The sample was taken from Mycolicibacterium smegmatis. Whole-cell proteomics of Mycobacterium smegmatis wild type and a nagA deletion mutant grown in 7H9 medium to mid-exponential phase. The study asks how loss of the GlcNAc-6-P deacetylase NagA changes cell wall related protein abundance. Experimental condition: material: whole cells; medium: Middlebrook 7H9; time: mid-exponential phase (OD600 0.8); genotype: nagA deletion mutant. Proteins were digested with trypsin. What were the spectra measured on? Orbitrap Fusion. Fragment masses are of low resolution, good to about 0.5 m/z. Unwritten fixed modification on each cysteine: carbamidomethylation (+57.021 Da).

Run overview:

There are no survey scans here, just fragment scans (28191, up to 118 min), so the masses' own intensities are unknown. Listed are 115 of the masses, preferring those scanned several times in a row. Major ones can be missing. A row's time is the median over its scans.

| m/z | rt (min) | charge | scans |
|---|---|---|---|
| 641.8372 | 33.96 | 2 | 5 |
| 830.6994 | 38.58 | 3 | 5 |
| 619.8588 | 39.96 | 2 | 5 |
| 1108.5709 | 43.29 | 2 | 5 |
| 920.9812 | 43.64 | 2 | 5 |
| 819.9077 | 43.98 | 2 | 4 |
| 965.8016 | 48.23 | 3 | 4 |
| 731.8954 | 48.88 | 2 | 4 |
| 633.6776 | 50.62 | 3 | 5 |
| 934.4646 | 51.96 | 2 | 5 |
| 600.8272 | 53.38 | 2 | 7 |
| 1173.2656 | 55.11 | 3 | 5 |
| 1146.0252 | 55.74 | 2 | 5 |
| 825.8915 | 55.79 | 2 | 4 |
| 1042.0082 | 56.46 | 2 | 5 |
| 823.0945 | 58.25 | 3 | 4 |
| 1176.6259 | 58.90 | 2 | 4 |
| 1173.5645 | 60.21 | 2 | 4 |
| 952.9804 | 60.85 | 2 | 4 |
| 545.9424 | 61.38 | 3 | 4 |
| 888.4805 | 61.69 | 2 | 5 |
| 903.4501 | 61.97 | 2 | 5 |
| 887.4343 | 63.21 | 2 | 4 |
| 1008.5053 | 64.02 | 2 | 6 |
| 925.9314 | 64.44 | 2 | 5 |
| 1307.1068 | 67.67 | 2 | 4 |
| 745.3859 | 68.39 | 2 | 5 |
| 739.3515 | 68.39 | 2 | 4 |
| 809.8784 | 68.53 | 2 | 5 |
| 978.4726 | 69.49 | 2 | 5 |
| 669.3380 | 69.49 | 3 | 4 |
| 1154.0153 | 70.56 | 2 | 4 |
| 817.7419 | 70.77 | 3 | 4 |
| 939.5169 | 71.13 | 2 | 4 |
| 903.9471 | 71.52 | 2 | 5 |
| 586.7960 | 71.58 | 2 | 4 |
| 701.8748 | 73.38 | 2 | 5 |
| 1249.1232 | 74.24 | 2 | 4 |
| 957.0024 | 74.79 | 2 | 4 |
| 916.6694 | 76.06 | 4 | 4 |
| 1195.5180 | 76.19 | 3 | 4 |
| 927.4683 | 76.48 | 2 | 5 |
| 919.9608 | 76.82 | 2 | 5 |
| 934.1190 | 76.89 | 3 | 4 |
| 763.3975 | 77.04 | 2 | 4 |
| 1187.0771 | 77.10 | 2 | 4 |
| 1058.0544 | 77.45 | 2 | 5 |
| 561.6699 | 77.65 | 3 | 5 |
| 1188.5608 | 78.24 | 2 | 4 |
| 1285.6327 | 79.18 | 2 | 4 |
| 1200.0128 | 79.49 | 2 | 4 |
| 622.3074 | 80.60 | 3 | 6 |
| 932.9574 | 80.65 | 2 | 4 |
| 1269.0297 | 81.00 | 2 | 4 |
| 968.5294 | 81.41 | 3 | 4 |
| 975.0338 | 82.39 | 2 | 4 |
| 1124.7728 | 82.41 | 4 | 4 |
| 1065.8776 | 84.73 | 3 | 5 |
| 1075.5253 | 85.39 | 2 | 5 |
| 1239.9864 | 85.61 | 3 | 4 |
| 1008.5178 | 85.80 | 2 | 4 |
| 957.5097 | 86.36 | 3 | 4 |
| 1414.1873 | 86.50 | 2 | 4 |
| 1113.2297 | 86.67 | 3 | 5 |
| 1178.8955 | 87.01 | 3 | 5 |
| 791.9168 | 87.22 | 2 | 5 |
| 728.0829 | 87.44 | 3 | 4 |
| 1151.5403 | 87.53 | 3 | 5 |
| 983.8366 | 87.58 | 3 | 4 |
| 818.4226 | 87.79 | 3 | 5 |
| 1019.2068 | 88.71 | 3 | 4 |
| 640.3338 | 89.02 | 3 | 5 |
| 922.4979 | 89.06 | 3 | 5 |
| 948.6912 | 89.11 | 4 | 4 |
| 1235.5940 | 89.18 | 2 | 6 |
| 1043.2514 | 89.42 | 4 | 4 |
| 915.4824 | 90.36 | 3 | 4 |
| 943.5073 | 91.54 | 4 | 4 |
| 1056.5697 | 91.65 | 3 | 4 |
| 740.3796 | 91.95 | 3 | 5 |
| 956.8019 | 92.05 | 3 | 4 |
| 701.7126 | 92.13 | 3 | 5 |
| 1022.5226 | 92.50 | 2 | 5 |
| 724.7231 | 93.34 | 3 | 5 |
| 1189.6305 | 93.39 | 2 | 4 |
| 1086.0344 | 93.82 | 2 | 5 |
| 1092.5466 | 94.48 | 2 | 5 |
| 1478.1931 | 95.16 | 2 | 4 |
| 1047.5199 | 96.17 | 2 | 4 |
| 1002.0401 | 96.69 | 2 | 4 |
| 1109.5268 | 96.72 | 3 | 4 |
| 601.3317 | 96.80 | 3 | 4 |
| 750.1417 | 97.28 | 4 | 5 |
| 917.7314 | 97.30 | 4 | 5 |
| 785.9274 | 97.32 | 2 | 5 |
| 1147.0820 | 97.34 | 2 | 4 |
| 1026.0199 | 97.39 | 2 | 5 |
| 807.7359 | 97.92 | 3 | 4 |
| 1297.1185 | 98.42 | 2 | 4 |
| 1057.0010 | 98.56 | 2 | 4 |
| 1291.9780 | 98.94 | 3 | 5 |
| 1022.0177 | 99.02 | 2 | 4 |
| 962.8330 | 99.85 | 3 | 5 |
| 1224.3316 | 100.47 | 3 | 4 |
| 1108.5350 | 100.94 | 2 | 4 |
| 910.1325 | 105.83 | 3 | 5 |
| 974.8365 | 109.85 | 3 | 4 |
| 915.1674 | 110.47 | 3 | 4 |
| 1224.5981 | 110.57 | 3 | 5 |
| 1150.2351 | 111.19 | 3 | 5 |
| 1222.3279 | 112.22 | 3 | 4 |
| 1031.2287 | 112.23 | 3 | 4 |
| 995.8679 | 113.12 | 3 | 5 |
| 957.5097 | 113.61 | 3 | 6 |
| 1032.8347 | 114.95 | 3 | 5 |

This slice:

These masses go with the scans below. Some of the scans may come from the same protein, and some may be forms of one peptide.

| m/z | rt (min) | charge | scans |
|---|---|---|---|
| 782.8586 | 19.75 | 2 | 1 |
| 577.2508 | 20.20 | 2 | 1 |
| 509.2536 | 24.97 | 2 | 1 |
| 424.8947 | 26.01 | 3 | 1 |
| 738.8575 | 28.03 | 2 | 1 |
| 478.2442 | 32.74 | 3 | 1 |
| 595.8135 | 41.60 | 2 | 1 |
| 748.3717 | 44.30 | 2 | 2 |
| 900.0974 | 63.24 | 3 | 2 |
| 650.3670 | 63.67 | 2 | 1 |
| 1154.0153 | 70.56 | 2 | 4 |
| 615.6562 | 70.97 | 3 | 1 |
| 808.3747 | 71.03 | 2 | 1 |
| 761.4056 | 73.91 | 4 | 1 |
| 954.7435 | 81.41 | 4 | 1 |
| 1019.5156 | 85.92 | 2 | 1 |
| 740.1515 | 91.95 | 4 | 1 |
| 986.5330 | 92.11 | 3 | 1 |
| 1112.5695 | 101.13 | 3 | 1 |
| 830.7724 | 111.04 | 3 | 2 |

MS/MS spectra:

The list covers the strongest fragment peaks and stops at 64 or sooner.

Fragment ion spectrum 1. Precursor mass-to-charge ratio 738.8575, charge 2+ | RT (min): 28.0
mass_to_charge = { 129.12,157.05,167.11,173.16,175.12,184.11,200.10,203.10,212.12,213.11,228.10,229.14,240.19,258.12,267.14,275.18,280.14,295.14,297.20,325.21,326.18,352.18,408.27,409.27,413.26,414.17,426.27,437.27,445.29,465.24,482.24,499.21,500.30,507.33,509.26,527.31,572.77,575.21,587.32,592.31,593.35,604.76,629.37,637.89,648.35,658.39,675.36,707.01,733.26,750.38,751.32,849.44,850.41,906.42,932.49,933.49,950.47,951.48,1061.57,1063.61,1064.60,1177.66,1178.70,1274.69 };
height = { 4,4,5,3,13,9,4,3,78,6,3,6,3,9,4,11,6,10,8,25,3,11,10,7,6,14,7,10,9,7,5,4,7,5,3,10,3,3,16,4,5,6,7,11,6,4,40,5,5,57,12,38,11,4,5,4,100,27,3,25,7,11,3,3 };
Peaks accounted for: y1-H2O+ (157.05) | y1+ or a2+ (175.12) | b2+ (203.10) | y2-H2O+ (258.12) | y3+ (413.26) | b4+ (414.17) | y4-H2O+ (482.24) | a5+ (499.21) | y4+ (500.30) | b5-H2O+ (509.26) | b5+ (527.31) | y5+ (587.32) | y11++ (637.89) | y6-NH3+ (733.26) | y6+ (750.38) | y6+ isotope (751.32) | y7+ (849.44) | y7+ isotope (850.41) | y8-H2O+ (932.49) | y8+ (950.47) | y8+ isotope (951.48) | y9+ (1063.61) | y10+ (1177.66) | y10+ isotope (1178.70) | y11+ (1274.69)
Possible identities:
* SDPNITVYSSHTR [0.99]

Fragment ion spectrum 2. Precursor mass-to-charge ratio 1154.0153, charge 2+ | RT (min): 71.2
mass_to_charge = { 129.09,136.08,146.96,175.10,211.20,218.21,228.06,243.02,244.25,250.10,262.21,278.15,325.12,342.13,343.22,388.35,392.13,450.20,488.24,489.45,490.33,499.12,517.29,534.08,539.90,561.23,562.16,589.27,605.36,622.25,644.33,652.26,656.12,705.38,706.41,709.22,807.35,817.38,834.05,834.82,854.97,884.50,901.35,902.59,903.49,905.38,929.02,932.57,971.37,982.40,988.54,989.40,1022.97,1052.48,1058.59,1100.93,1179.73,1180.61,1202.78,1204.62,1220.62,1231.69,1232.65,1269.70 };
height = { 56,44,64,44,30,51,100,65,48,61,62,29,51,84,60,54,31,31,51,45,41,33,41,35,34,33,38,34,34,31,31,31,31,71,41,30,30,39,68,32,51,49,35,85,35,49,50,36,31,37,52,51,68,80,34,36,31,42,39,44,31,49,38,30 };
Peaks accounted for: y1-H2O+ (129.09) | imm(Y) (136.08) | y1+ (146.96) | b2-NH3+ (211.20) | y2+ (218.21) | b2+ (228.06) | b3-NH3+ (325.12) | b3+ (342.13) | y4+ (388.35) | b5+ (562.16) | y7+ (705.38) | y7+ isotope (706.41) | y15-H2O++ or y15-NH3++ (807.35) | y10+ (1052.48)
Possible identities:
* VQNYGDTAYGWAM[Oxidation]EDTTGIAK [0.99]

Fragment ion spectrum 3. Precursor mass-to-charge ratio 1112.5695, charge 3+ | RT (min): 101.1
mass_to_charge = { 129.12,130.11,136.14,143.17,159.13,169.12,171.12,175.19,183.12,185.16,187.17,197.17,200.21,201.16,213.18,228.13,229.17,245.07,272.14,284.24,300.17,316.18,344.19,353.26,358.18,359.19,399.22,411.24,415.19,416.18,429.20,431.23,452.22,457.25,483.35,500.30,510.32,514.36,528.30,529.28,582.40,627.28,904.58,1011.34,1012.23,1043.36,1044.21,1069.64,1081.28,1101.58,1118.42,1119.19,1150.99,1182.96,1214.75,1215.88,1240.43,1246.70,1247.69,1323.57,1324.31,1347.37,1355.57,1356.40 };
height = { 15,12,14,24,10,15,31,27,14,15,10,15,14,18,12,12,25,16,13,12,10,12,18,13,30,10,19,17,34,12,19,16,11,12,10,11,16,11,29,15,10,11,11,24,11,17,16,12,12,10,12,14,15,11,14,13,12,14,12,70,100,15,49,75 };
Peaks accounted for: imm(Y) (136.14) | a2+ (143.17) | b2+ (171.12) | y1+ (175.19) | y2-H2O+ (228.13) | y2-NH3+ (229.17) | b3+ (284.24) | y6++ (316.18) | b4+ (399.22) | y4+ (431.23) | a5+ (500.30) | b5+ (528.30) | b6+ (627.28) | y19++ (1043.36) | y22++ (1214.75) | y25++ (1355.57)
Possible identities:
* AVLDEVPALEVDYLQVRDPM[Oxidation]LGPAPAEGQAR [0.90]

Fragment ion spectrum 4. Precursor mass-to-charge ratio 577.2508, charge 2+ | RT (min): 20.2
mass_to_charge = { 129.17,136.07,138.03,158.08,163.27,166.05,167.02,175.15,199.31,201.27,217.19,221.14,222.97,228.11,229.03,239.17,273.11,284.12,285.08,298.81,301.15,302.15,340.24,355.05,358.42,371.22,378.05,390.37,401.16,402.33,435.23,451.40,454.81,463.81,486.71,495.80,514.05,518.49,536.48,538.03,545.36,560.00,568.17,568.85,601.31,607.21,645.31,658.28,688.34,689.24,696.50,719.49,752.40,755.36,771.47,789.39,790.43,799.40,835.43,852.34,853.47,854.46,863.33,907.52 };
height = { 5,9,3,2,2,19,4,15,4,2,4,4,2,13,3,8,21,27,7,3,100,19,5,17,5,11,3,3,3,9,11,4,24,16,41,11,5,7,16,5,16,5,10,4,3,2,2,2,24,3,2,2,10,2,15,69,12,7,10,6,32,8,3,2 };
Peaks accounted for: y1-NH3+ (158.08) | y1+ (175.15) | a2+ (273.11) | b2-NH3+ (284.12) | b2+ (301.15) | b3+ (402.33) | y3+ (435.23) | y8-H2O++ (486.71) | y8++ (495.80) | prec-H2O++ (568.17) | y6+ (752.40) | y7-H2O+ (835.43) | y7+ (853.47) | y7+ isotope (854.46)
Possible identities:
* YHTSDDIM[Oxidation]R [0.99]

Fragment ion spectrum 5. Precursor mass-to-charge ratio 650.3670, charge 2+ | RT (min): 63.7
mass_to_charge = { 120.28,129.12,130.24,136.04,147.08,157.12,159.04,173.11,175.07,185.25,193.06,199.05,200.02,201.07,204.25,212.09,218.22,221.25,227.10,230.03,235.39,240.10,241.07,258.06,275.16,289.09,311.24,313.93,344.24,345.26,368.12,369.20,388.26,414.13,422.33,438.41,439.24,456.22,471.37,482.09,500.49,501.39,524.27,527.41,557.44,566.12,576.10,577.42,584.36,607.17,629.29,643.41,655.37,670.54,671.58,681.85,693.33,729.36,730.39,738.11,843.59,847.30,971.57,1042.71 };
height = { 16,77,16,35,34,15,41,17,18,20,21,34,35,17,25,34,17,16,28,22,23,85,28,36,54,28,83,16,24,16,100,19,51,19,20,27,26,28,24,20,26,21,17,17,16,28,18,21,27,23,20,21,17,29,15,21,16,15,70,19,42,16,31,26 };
Peaks accounted for: y1-H2O+ (129.12) | y1+ (147.08) | y2+ (204.25) | a2+ (230.03) | b2-H2O+ (240.10) | b2+ (258.06) | y3+ (275.16) | b4-H2O+ (368.12) | y4+ (388.26) | y9++ (422.33) | a7+ (629.29) | y7+ (643.41) | y8+ (730.39) | y9+ (843.59) | y11+ (971.57) | y12+ (1042.71)
Possible identities:
* EQAGALSAALLAGK [0.99]

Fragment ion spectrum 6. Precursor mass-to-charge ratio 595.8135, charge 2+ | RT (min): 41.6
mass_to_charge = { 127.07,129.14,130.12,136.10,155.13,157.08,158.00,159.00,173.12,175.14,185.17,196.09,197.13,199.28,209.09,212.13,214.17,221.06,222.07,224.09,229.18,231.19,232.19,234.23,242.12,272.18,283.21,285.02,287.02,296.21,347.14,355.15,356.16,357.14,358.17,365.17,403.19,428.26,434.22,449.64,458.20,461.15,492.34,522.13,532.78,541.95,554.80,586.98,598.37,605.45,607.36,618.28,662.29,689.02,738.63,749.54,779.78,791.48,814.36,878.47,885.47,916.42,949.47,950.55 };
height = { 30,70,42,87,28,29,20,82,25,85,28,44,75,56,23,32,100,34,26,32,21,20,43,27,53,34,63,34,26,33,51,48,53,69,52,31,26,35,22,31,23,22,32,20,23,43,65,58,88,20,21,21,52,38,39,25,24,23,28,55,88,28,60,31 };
Peaks accounted for: y1-H2O+ (157.08) | y1+ (175.14) | a2+ (214.17) | b2-H2O+ (224.09) | b2+ (242.12) | y4+ (492.34) | prec-H2O++ (586.98) | y5+ (605.45) | y6+ (662.29) | y7+ (791.48) | y8+ (878.47) | y9+ (949.47) | y9+ isotope (950.55)
Possible identities:
* QLASEGIGM[Oxidation]LR [0.99]

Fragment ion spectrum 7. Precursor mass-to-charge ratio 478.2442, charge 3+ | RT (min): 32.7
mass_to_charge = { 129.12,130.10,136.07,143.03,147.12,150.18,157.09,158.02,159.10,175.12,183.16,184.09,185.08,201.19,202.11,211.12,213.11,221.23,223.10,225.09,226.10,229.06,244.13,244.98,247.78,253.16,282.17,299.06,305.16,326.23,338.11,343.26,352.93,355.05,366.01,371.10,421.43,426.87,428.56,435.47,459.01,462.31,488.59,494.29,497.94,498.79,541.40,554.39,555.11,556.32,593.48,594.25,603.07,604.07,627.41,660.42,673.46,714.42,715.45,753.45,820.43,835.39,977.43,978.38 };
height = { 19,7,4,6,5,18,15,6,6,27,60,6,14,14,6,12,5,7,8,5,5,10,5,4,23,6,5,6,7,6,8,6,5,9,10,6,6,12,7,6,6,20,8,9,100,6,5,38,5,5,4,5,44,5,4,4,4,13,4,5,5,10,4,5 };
Peaks accounted for: imm(Y) (136.07) | y1-H2O+ (157.09) | y1+ (175.12) | a2+ (201.19) | b2-H2O+ (211.12) | b2+ (229.06) | y3++ (247.78) | b3+ (326.23) | y7++ (426.87) | y8++ (462.31) | y3+ (494.29) | y9++ (497.94) | y10++ (554.39) | y11++ (603.07) | y12++ (660.42) | y7-NH3+ (835.39)
Possible identities:
* IDPIAAGGEDYRR [0.99]

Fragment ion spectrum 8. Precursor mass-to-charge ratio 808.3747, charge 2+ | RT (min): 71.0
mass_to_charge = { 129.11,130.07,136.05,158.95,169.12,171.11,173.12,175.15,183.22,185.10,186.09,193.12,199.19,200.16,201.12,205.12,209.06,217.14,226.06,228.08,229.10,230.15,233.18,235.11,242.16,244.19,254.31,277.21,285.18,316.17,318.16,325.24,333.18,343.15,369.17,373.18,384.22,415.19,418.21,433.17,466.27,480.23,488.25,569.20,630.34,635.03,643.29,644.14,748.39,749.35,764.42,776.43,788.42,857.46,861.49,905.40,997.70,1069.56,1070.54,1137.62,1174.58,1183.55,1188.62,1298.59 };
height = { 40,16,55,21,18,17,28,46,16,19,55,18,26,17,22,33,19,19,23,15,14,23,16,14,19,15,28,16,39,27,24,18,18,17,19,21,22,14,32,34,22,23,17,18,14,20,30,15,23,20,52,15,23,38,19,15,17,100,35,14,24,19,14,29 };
Peaks accounted for: imm(Y) (136.05) | y1+ (175.15) | b2+ (205.12) | y3-NH3+ (316.17) | b3+ (318.16) | y3+ (333.18) | b4-H2O+ (415.19) | b4+ (433.17) | y4+ (480.23) | y5+ (643.29) | y5+ isotope (644.14) | y7+ (857.46) | y9+ (1069.56) | y9+ isotope (1070.54) | y10+ (1183.55) | y11+ (1298.59)
Possible identities:
* M[Oxidation]GLDNPDTLYFGTR [0.99]

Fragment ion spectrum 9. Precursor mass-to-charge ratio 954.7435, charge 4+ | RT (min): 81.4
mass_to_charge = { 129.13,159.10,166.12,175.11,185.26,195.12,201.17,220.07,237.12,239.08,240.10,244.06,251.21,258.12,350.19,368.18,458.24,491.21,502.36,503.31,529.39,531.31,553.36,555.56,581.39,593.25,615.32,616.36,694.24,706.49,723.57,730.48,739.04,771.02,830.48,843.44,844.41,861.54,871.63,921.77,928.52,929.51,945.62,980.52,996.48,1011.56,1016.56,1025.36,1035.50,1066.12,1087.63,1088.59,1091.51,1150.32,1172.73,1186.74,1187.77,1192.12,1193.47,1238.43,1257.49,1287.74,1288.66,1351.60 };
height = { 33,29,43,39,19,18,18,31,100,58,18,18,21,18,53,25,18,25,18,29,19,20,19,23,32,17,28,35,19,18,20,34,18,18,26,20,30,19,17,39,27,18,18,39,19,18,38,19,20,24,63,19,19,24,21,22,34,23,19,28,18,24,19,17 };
Peaks accounted for: y1+ (175.11) | b2+ (239.08) | b3-H2O+ (350.19) | b3+ (368.18) | y5+ (503.31) | b5+ (581.39) | y6+ (616.36) | b6+ (694.24) | y8+ (830.48) | y9-NH3+ (928.52) | y9-NH3+ isotope (929.51) | y9+ (945.62) | b28+++ (996.48) | y10+ (1016.56) | y11+ (1087.63) | y11+ isotope (1088.59) | y33+++ (1150.32) | b21++ (1172.73) | y12+ (1186.74) | b22-H2O++ (1192.12) | y34+++ (1193.47) | b12-H2O+ (1257.49) | y13+ (1287.74) | y13+ isotope (1288.66)
Possible identities:
* THENVIGSHQDGDRIVLELDDGKTVAADTLLVATGR [0.90]

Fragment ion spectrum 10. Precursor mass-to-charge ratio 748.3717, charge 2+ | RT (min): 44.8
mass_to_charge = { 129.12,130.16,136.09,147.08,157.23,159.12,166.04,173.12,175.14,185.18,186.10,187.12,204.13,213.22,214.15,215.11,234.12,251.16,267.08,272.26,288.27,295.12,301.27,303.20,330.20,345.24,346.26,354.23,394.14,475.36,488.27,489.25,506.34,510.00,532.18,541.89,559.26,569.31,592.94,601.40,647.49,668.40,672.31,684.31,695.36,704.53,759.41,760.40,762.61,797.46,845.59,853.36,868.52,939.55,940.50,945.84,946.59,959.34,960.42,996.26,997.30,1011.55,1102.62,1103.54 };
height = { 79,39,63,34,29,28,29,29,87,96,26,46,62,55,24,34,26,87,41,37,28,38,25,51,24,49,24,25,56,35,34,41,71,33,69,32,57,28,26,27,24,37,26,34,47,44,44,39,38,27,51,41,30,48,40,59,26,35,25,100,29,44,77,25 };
Peaks accounted for: imm(Y) (136.09) | y1-H2O+ (157.23) | y1+ (175.14) | a2+ (267.08) | b2+ (295.12) | b3+ (394.14) | y5+ (569.31) | y11++ (601.40) | y6+ (668.40) | y7+ (797.46) | y8+ (868.52) | y9+ (939.55) | y10+ (1102.62) | y10+ isotope (1103.54)
Possible identities:
* M[Oxidation]FVYAAEVAHSVR [0.99]

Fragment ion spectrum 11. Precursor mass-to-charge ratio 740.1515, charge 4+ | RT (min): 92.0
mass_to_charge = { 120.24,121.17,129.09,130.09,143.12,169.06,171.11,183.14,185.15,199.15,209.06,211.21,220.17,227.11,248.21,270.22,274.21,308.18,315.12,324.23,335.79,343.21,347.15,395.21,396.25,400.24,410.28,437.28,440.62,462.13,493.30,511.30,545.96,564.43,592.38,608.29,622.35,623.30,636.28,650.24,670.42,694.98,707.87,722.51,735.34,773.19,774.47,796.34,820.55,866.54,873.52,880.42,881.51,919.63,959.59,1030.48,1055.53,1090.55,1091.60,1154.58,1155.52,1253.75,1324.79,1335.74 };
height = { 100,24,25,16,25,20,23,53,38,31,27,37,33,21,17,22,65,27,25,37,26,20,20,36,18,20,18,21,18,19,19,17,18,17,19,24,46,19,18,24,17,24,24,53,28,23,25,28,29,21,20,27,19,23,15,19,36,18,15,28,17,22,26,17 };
Peaks accounted for: imm(F) (120.24) | a2+ (183.14) | b2+ (211.21) | b3+ (324.23) | y3+ (347.15) | b4+ (437.28) | y5+ (622.35) | y5+ isotope (623.30) | y13++ (722.51) | y6+ (735.34) | y8+ (959.59) | y9+ (1030.48)
Possible identities:
* LPLLILHSPTDNTVGIENASHIFQTAR [0.90]

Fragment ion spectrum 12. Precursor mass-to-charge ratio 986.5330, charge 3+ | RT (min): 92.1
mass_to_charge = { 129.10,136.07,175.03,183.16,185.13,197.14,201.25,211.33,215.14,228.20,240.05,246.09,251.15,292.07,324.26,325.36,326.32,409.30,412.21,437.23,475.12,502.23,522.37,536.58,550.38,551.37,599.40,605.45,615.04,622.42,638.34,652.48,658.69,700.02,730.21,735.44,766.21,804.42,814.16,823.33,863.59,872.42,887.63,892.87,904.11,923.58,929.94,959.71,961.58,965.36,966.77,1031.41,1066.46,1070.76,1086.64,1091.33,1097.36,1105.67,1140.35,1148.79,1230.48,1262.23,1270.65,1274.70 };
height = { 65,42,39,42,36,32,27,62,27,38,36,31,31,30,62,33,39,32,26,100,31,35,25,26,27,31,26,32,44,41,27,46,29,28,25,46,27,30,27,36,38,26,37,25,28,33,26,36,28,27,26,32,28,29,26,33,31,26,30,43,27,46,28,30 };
Same neutral mass as scan 11, at another charge and at about the same time. Recurring here: that scan's b2+, b3+, b4+, y5+, y6+ and y8+.
Peaks accounted for: y1+ (175.03) | a2+ (183.16) | b2+ (211.33) | y2-H2O+ (228.20) | y2+ (246.09) | b3+ (324.26) | b4+ (437.23) | y4+ (475.12) | a5+ (522.37) | b5+ (550.38) | y5+ (622.42) | y6+ (735.44) | y7+ (872.42) | b8+ (887.63) | y8+ (959.71) | b9-H2O+ (966.77) | y20-H2O++ (1070.76)
Possible identities:
* LPLLILHSPTDNTVGIENASHIFQTAR [0.90]

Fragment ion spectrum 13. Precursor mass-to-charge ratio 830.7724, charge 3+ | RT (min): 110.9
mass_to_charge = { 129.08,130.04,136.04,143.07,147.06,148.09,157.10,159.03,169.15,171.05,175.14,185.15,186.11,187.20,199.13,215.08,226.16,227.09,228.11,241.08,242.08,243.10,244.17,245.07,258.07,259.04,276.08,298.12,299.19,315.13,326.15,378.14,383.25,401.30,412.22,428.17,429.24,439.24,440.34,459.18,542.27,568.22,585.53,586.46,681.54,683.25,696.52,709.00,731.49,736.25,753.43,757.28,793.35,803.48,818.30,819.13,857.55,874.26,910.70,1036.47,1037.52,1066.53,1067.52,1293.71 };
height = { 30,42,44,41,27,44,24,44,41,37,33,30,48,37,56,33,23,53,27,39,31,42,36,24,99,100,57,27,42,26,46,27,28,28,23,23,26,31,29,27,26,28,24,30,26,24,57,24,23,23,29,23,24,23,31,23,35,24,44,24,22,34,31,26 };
Peaks accounted for: imm(Y) (136.04) | y1+ (148.09) | imm(W) (159.03) | b2+ (186.11) | y2+ (276.08) | y4-H2O+ (428.17) | y4-NH3+ (429.24) | y5-NH3+ (542.27) | b12++ (696.52) | y8+ (857.55) | b15++ (874.26) | b9+ (1066.53)
Possible identities:
* GQYWIHPALPEVIENALLGLQE [0.90]

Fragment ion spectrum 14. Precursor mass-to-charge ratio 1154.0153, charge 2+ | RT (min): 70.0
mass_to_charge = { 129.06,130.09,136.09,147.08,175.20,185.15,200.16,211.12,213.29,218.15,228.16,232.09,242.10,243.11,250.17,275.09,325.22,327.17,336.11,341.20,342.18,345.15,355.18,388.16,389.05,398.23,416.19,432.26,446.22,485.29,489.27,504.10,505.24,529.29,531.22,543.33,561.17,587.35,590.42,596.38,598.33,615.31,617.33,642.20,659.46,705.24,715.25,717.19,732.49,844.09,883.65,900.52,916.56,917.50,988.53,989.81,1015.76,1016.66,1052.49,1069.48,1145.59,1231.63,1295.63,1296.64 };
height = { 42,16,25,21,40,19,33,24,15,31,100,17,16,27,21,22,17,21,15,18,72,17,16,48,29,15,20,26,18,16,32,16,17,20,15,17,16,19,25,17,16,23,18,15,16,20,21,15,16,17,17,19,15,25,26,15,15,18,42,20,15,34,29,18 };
Same precursor as scan 2. The peaks in common include that scan's b2+, b3+, y1+, y2+, y4+, y7+ and y10+.
Peaks accounted for: y1-H2O+ (129.06) | imm(Y) (136.09) | y1+ (147.08) | a2+ (200.16) | b2-NH3+ (211.12) | y2+ (218.15) | b2+ (228.16) | b3-NH3+ (325.22) | b3+ (342.18) | y4+ (388.16) | y5+ (489.27) | b4+ (505.24) | y6+ (590.42) | y7+ (705.24) | y10+ (1052.49) | b10+ (1069.48) | y12+ (1295.63) | y12+ isotope (1296.64)
Possible identities:
* VQNYGDTAYGWAM[Oxidation]EDTTGIAK [0.99]

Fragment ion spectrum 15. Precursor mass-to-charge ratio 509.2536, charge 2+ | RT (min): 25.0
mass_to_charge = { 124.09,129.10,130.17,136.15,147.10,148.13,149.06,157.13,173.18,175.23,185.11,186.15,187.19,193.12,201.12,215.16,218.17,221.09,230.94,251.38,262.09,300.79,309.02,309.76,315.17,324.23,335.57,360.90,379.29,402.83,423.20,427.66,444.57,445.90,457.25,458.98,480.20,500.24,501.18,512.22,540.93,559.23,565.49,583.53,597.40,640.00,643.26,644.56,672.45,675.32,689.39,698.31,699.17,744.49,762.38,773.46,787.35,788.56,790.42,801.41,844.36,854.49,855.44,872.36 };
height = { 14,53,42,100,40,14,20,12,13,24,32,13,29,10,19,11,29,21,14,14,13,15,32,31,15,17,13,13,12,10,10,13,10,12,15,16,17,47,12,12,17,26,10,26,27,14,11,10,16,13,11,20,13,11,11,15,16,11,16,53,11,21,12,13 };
Peaks accounted for: y1-H2O+ (129.10) | y1+ (147.10) | a2+ (193.12) | b2+ (221.09) | y2+ (262.09) | prec-H2O++ (500.24) | y4+ (512.22) | b6+ (643.26) | y6+ (698.31) | y8+ (854.49) | y8+ isotope (855.44)
Possible identities:
* YGVDAHIDK [0.99]

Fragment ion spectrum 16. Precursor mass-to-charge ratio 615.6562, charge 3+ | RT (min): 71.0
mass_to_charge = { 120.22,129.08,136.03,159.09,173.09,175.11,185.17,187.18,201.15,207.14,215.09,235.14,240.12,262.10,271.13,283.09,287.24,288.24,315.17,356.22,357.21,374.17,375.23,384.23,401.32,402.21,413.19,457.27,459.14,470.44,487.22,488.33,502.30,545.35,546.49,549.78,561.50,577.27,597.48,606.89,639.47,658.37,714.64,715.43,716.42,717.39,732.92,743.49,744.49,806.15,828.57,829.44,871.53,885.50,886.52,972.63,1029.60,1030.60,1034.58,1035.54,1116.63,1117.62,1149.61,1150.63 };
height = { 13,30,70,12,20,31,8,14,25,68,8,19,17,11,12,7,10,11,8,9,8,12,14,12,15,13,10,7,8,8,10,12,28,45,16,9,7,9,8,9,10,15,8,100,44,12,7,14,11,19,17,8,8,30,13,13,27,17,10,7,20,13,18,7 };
Peaks accounted for: imm(F) (120.22) | imm(Y) (136.03) | y1+ (175.11) | y3++ (201.15) | a2+ (207.14) | b2+ (235.14) | y2+ (288.24) | y3-NH3+ (384.23) | y3+ (401.32) | y4+ (502.30) | b10-H2O++ (606.89) | y10++ (639.47) | y6+ (743.49) | y13++ (806.15) | y7+ (871.53) | y8+ (1034.58) | y8+ isotope (1035.54) | y9+ (1149.61) | y9+ isotope (1150.63)
Possible identities:
* AYFGEKDYQQLTLLR [0.99]

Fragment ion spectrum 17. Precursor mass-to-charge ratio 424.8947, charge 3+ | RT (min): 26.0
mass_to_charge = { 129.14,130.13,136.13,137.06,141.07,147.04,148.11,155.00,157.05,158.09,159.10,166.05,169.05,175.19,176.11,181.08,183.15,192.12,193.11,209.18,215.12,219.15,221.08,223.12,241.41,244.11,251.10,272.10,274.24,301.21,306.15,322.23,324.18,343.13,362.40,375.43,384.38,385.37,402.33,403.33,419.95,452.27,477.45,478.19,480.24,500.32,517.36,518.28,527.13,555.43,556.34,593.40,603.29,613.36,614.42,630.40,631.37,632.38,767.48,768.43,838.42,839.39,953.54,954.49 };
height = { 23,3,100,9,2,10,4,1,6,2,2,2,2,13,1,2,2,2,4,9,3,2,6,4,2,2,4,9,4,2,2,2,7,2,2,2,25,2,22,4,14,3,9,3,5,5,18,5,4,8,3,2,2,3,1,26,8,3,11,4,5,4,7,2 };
Relative to scan 15, this peptide measures about 255.17 Da heavier. Recurring here: scan 15's b2+. Moved by the same mass: that scan's y1+ to 402.33 (y3+ here), y2+ to 517.36 (y4+ here), y4+ to 767.48 (y6+ here), y6+ to 953.54 (y8+ here).
Peaks accounted for: imm(Y) (136.13) | y1-H2O+ (157.05) | y1+ (175.19) | a2+ (193.11) | b2+ (221.08) | y2+ (274.24) | y6++ (384.38) | y3+ (402.33) | y3+ isotope (403.33) | y7++ (419.95) | y8++ (477.45) | y4+ (517.36) | y4+ isotope (518.28) | y10++ (555.43) | y5-NH3+ (613.36) | y5-NH3+ isotope (614.42) | y5+ (630.40) | y5+ isotope (631.37) | y6+ (767.48) | y6+ isotope (768.43) | y7+ (838.42) | y8+ (953.54) | y8+ isotope (954.49)
Possible identities:
* YGVDAHIDKVR [0.99]

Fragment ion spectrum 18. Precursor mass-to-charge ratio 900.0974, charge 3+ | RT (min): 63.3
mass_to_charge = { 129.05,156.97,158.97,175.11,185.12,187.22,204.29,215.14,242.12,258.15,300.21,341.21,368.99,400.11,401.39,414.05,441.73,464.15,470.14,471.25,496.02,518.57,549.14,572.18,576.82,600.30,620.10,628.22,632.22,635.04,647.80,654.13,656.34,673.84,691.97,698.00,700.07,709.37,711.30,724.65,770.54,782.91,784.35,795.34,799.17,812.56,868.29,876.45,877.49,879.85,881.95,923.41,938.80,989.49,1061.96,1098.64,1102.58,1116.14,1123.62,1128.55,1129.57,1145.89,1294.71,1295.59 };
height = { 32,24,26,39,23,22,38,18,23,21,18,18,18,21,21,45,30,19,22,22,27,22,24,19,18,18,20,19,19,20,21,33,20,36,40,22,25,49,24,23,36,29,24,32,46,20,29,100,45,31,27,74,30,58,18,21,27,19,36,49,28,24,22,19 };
Peaks accounted for: y1-H2O+ (129.05) | y2-NH3+ (187.22) | y2+ (204.29) | y3-NH3+ (258.15) | b3+ (414.05) | y19+++ (632.22) | y12++ (647.80) | y6+ (709.37) | y15++ (770.54) | y16++ (799.17) | b7+ (876.45) | b7+ isotope (877.49) | y8+ (923.41) | b8+ (989.49) | y21++ (1061.96) | b9+ (1102.58) | y10+ (1123.62) | y12+ (1294.71) | y12+ isotope (1295.59)
Possible identities:
* M[Oxidation]EHYDLAIIGTGSGNSIVDDRYAGK [0.99]

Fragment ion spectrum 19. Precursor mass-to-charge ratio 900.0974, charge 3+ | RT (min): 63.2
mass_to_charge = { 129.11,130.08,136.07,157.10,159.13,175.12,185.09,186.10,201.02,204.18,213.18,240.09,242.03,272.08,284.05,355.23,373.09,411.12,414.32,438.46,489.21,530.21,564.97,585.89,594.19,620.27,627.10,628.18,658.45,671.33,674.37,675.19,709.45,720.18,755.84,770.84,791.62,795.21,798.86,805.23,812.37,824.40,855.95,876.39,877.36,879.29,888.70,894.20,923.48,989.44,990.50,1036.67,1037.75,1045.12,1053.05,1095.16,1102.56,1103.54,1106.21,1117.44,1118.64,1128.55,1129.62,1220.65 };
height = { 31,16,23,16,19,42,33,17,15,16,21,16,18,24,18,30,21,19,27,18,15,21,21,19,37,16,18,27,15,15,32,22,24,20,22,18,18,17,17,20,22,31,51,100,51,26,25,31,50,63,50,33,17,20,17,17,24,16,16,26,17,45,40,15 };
Same precursor as scan 18 and at about the same time. Recurring here: scan 18's b7+, b8+, b9+, y2+, y6+, y8+, y15++ and y16++.
Peaks accounted for: y1-H2O+ (129.11) | imm(Y) (136.07) | y2+ (204.18) | y6++ (355.23) | b3+ (414.32) | y5+ (594.19) | y6+ (709.45) | y14++ (720.18) | y15++ (770.84) | y16++ (798.86) | b6+ (805.23) | y7+ (824.40) | b7+ (876.39) | b7+ isotope (877.36) | b17++ (888.70) | prec-H2O+++ (894.20) | y8+ (923.48) | b8+ (989.44) | b8+ isotope (990.50) | y9+ (1036.67) | y9+ isotope (1037.75) | b9+ (1102.56) | b9+ isotope (1103.54) | y11-NH3+ (1220.65)
Possible identities:
* M[Oxidation]EHYDLAIIGTGSGNSIVDDRYAGK [0.99]

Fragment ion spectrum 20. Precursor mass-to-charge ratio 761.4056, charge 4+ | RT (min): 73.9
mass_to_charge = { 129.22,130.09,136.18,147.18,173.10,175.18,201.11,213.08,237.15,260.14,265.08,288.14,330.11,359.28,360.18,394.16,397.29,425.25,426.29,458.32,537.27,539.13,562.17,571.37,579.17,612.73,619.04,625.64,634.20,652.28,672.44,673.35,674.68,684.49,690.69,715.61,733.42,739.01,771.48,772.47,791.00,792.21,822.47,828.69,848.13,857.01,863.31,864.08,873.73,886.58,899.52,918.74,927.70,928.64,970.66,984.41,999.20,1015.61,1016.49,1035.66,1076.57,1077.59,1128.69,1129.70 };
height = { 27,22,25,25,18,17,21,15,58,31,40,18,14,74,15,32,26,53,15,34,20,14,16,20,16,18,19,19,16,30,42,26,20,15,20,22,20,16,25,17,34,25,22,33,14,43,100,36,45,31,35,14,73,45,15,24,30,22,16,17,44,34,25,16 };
Peaks accounted for: y1+ (147.18) | b4++ (213.08) | y2+ or a3+ (260.14) | b3+ (288.14) | y3+ (359.28) | y3+ isotope (360.18) | b4+ (425.25) | b4+ isotope (426.29) | y4+ (458.32) | b6+ (579.17) | y6+ (672.44) | b21+++ (715.61) | y7+ (771.48) | y15++ (791.00) | y8+ (828.69) | y17++ (863.31) | y26+++ (873.73) | y9+ (899.52) | y18++ (927.70) | y19++ (984.41) | b20++ (999.20) | b11+ (1076.57) | b11+ isotope (1077.59)
Possible identities:
* TSVHPGPLGDDLEGSSRPGHFAGVLTVVLK [0.98]

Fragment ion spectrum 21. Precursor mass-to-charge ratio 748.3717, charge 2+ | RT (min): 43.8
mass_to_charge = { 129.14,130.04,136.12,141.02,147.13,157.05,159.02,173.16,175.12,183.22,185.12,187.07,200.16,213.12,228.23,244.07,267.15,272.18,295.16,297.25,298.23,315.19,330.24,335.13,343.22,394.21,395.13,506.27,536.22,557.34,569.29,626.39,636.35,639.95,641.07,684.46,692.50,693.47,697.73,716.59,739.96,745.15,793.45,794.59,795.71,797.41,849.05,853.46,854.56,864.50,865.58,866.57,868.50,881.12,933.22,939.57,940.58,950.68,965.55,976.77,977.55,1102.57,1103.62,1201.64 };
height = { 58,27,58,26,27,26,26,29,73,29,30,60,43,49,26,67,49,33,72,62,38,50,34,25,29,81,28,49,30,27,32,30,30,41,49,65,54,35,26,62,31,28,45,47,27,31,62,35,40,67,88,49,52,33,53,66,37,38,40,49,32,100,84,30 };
Same precursor as scan 10. Shared peaks include scan 10's b2+, b3+, y1+, y5+, y7+, y8+, y9+ and y10+.
Peaks accounted for: imm(Y) (136.12) | y1-H2O+ (157.05) | y1+ (175.12) | a2+ (267.15) | b2+ (295.16) | y6++ (335.13) | y3-H2O+ (343.22) | b3+ (394.21) | b3+ isotope (395.13) | b4+ (557.34) | y5+ (569.29) | y7+ (797.41) | y8+ (868.50) | y9+ (939.57) | y9+ isotope (940.58) | y10+ (1102.57) | y10+ isotope (1103.62) | y11+ (1201.64)
Possible identities:
* M[Oxidation]FVYAAEVAHSVR [0.99]

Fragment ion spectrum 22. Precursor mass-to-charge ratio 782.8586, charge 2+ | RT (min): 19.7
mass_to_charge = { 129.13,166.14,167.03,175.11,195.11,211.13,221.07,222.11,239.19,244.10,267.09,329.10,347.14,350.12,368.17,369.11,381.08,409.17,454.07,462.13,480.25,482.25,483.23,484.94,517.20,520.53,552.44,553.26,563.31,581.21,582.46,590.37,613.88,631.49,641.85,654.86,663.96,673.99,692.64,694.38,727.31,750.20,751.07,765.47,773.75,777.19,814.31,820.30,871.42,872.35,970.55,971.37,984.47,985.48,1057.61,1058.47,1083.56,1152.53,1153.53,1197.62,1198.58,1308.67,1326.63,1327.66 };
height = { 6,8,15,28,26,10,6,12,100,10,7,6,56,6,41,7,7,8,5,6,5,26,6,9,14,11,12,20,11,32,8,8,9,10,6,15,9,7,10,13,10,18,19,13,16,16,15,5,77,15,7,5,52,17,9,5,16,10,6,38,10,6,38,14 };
Relative to scan 9, this peptide measures about 2251.24 Da lighter. Recurring here: that scan's b2+, b3+, b5+, b6+ and y1+.
Peaks accounted for: y1+ (175.11) | a2+ (211.13) | b2-H2O+ (221.07) | b2-NH3+ (222.11) | b2+ (239.19) | y3-H2O+ (329.10) | y3+ (347.14) | b3-H2O+ (350.12) | b3+ (368.17) | b3+ isotope (369.11) | y4+ (462.13) | b4+ (482.25) | b4+ isotope (483.23) | b10++ (552.44) | a5+ (553.26) | b5-H2O+ (563.31) | b5+ (581.21) | y5+ (590.37) | y12-H2O++ (654.86) | y12++ (663.96) | b6+ (694.38) | y6+ (727.31) | prec-H2O++ (773.75) | y7+ (814.31) | b8-H2O+ (820.30) | y8+ (871.42) | y8+ isotope (872.35) | y9+ (984.47) | y9+ isotope (985.48) | y10+ (1083.56) | y11+ (1197.62) | y11+ isotope (1198.58) | y12-H2O+ (1308.67) | y12+ (1326.63) | y12+ isotope (1327.66)
Possible identities:
* THENVIGSHQDGDR [0.99]

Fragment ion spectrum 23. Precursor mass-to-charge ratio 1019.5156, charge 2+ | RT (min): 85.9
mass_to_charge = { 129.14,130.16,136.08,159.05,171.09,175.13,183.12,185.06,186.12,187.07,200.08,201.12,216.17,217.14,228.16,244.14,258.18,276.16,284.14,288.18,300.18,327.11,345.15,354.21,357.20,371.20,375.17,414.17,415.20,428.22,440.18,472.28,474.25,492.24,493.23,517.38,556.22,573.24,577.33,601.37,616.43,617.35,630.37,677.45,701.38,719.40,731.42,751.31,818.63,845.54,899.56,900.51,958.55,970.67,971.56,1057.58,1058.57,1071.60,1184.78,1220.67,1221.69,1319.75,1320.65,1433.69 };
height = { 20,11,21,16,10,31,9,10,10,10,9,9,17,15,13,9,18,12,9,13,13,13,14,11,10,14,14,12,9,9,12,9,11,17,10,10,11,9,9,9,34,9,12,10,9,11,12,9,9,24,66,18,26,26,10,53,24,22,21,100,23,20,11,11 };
Peaks accounted for: imm(Y) (136.08) | y1+ (175.13) | y2-H2O+ (258.18) | y2+ (276.16) | b3-H2O+ (288.18) | b4-H2O+ (345.15) | y3+ (375.17) | b5-H2O+ (474.25) | b5+ (492.24) | y5+ (517.38) | a6+ (577.33) | y6+ (616.43) | y6+ isotope (617.35) | b7-H2O+ (701.38) | b7+ (719.40) | y7+ (731.42) | y9+ (899.56) | y9+ isotope (900.51) | y10+ (970.67) | y10+ isotope (971.56) | y11+ (1057.58) | y11+ isotope (1058.57) | y12+ (1220.67) | y12+ isotope (1221.69) | y13+ (1319.75) | y13+ isotope (1320.65) | y14+ (1433.69)
Possible identities:
* FSAGELNVYSAPADVAAVTR [0.99]

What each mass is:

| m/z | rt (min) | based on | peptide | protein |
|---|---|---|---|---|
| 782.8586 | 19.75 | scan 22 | THENVIGSHQDGDR | gorA |
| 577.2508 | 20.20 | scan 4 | YHTSDDIM[Oxidation]R | gorA |
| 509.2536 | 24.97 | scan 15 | YGVDAHIDK | gorA |
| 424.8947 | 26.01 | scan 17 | YGVDAHIDKVR | gorA |
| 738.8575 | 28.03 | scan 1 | SDPNITVYSSHTR | gorA |
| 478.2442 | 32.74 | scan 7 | IDPIAAGGEDYRR | gorA |
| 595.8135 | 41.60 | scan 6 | QLASEGIGM[Oxidation]LR | Hydrolase of the alpha/beta superfamily protein (A0R6M1) |
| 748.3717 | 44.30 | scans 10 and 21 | M[Oxidation]FVYAAEVAHSVR | gorA |
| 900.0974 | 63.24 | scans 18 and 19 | M[Oxidation]EHYDLAIIGTGSGNSIVDDRYAGK | gorA |
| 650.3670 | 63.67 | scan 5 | EQAGALSAALLAGK | panC |
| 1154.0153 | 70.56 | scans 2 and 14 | VQNYGDTAYGWAM[Oxidation]EDTTGIAK | gorA |
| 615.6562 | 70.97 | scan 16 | AYFGEKDYQQLTLLR | panC |
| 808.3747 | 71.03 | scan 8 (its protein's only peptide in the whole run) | M[Oxidation]GLDNPDTLYFGTR | DUF1214 domain-containing protein (A0R4S0) (rests on one peptide) |
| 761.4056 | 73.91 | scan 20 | TSVHPGPLGDDLEGSSRPGHFAGVLTVVLK | panC |
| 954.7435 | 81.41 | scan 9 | THENVIGSHQDGDRIVLELDDGKTVAADTLLVATGR | gorA |
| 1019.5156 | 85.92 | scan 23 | FSAGELNVYSAPADVAAVTR | panC |
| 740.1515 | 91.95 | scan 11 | LPLLILHSPTDNTVGIENASHIFQTAR | Hydrolase of the alpha/beta superfamily protein (A0R6M1) |
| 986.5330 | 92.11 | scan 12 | LPLLILHSPTDNTVGIENASHIFQTAR | Hydrolase of the alpha/beta superfamily protein (A0R6M1) |
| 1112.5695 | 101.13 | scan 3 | AVLDEVPALEVDYLQVRDPM[Oxidation]LGPAPAEGQAR | panC |
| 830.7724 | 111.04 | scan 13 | GQYWIHPALPEVIENALLGLQE | gorA |

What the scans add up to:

- Scans 1, 2, 4, 7, 9, 10, 13, 14, 15, 17, 18, 19, 21 and 22: 11 peptides of Pyridine nucleotide-disulfide oxidoreductase dimerization region (gorA, I7G0D4). These scans cover residues 1-25, 49-61, 66-76, 88-113, 159-167, 231-266, 377-397 and 440-461 of its 461 residues.
- Scans 3, 5, 16, 20 and 23: 5 peptides of Pantothenate synthetase (panC, A0R580). These scans cover residues 9-28, 119-148, 158-172, 211-224 and 240-270 of its 314 residues.
- Scans 6, 11 and 12: 2 peptides of Hydrolase of the alpha/beta superfamily protein (MSMEG_6597, A0R6M1). These scans cover residues 51-61 and 188-214 of its 253 residues.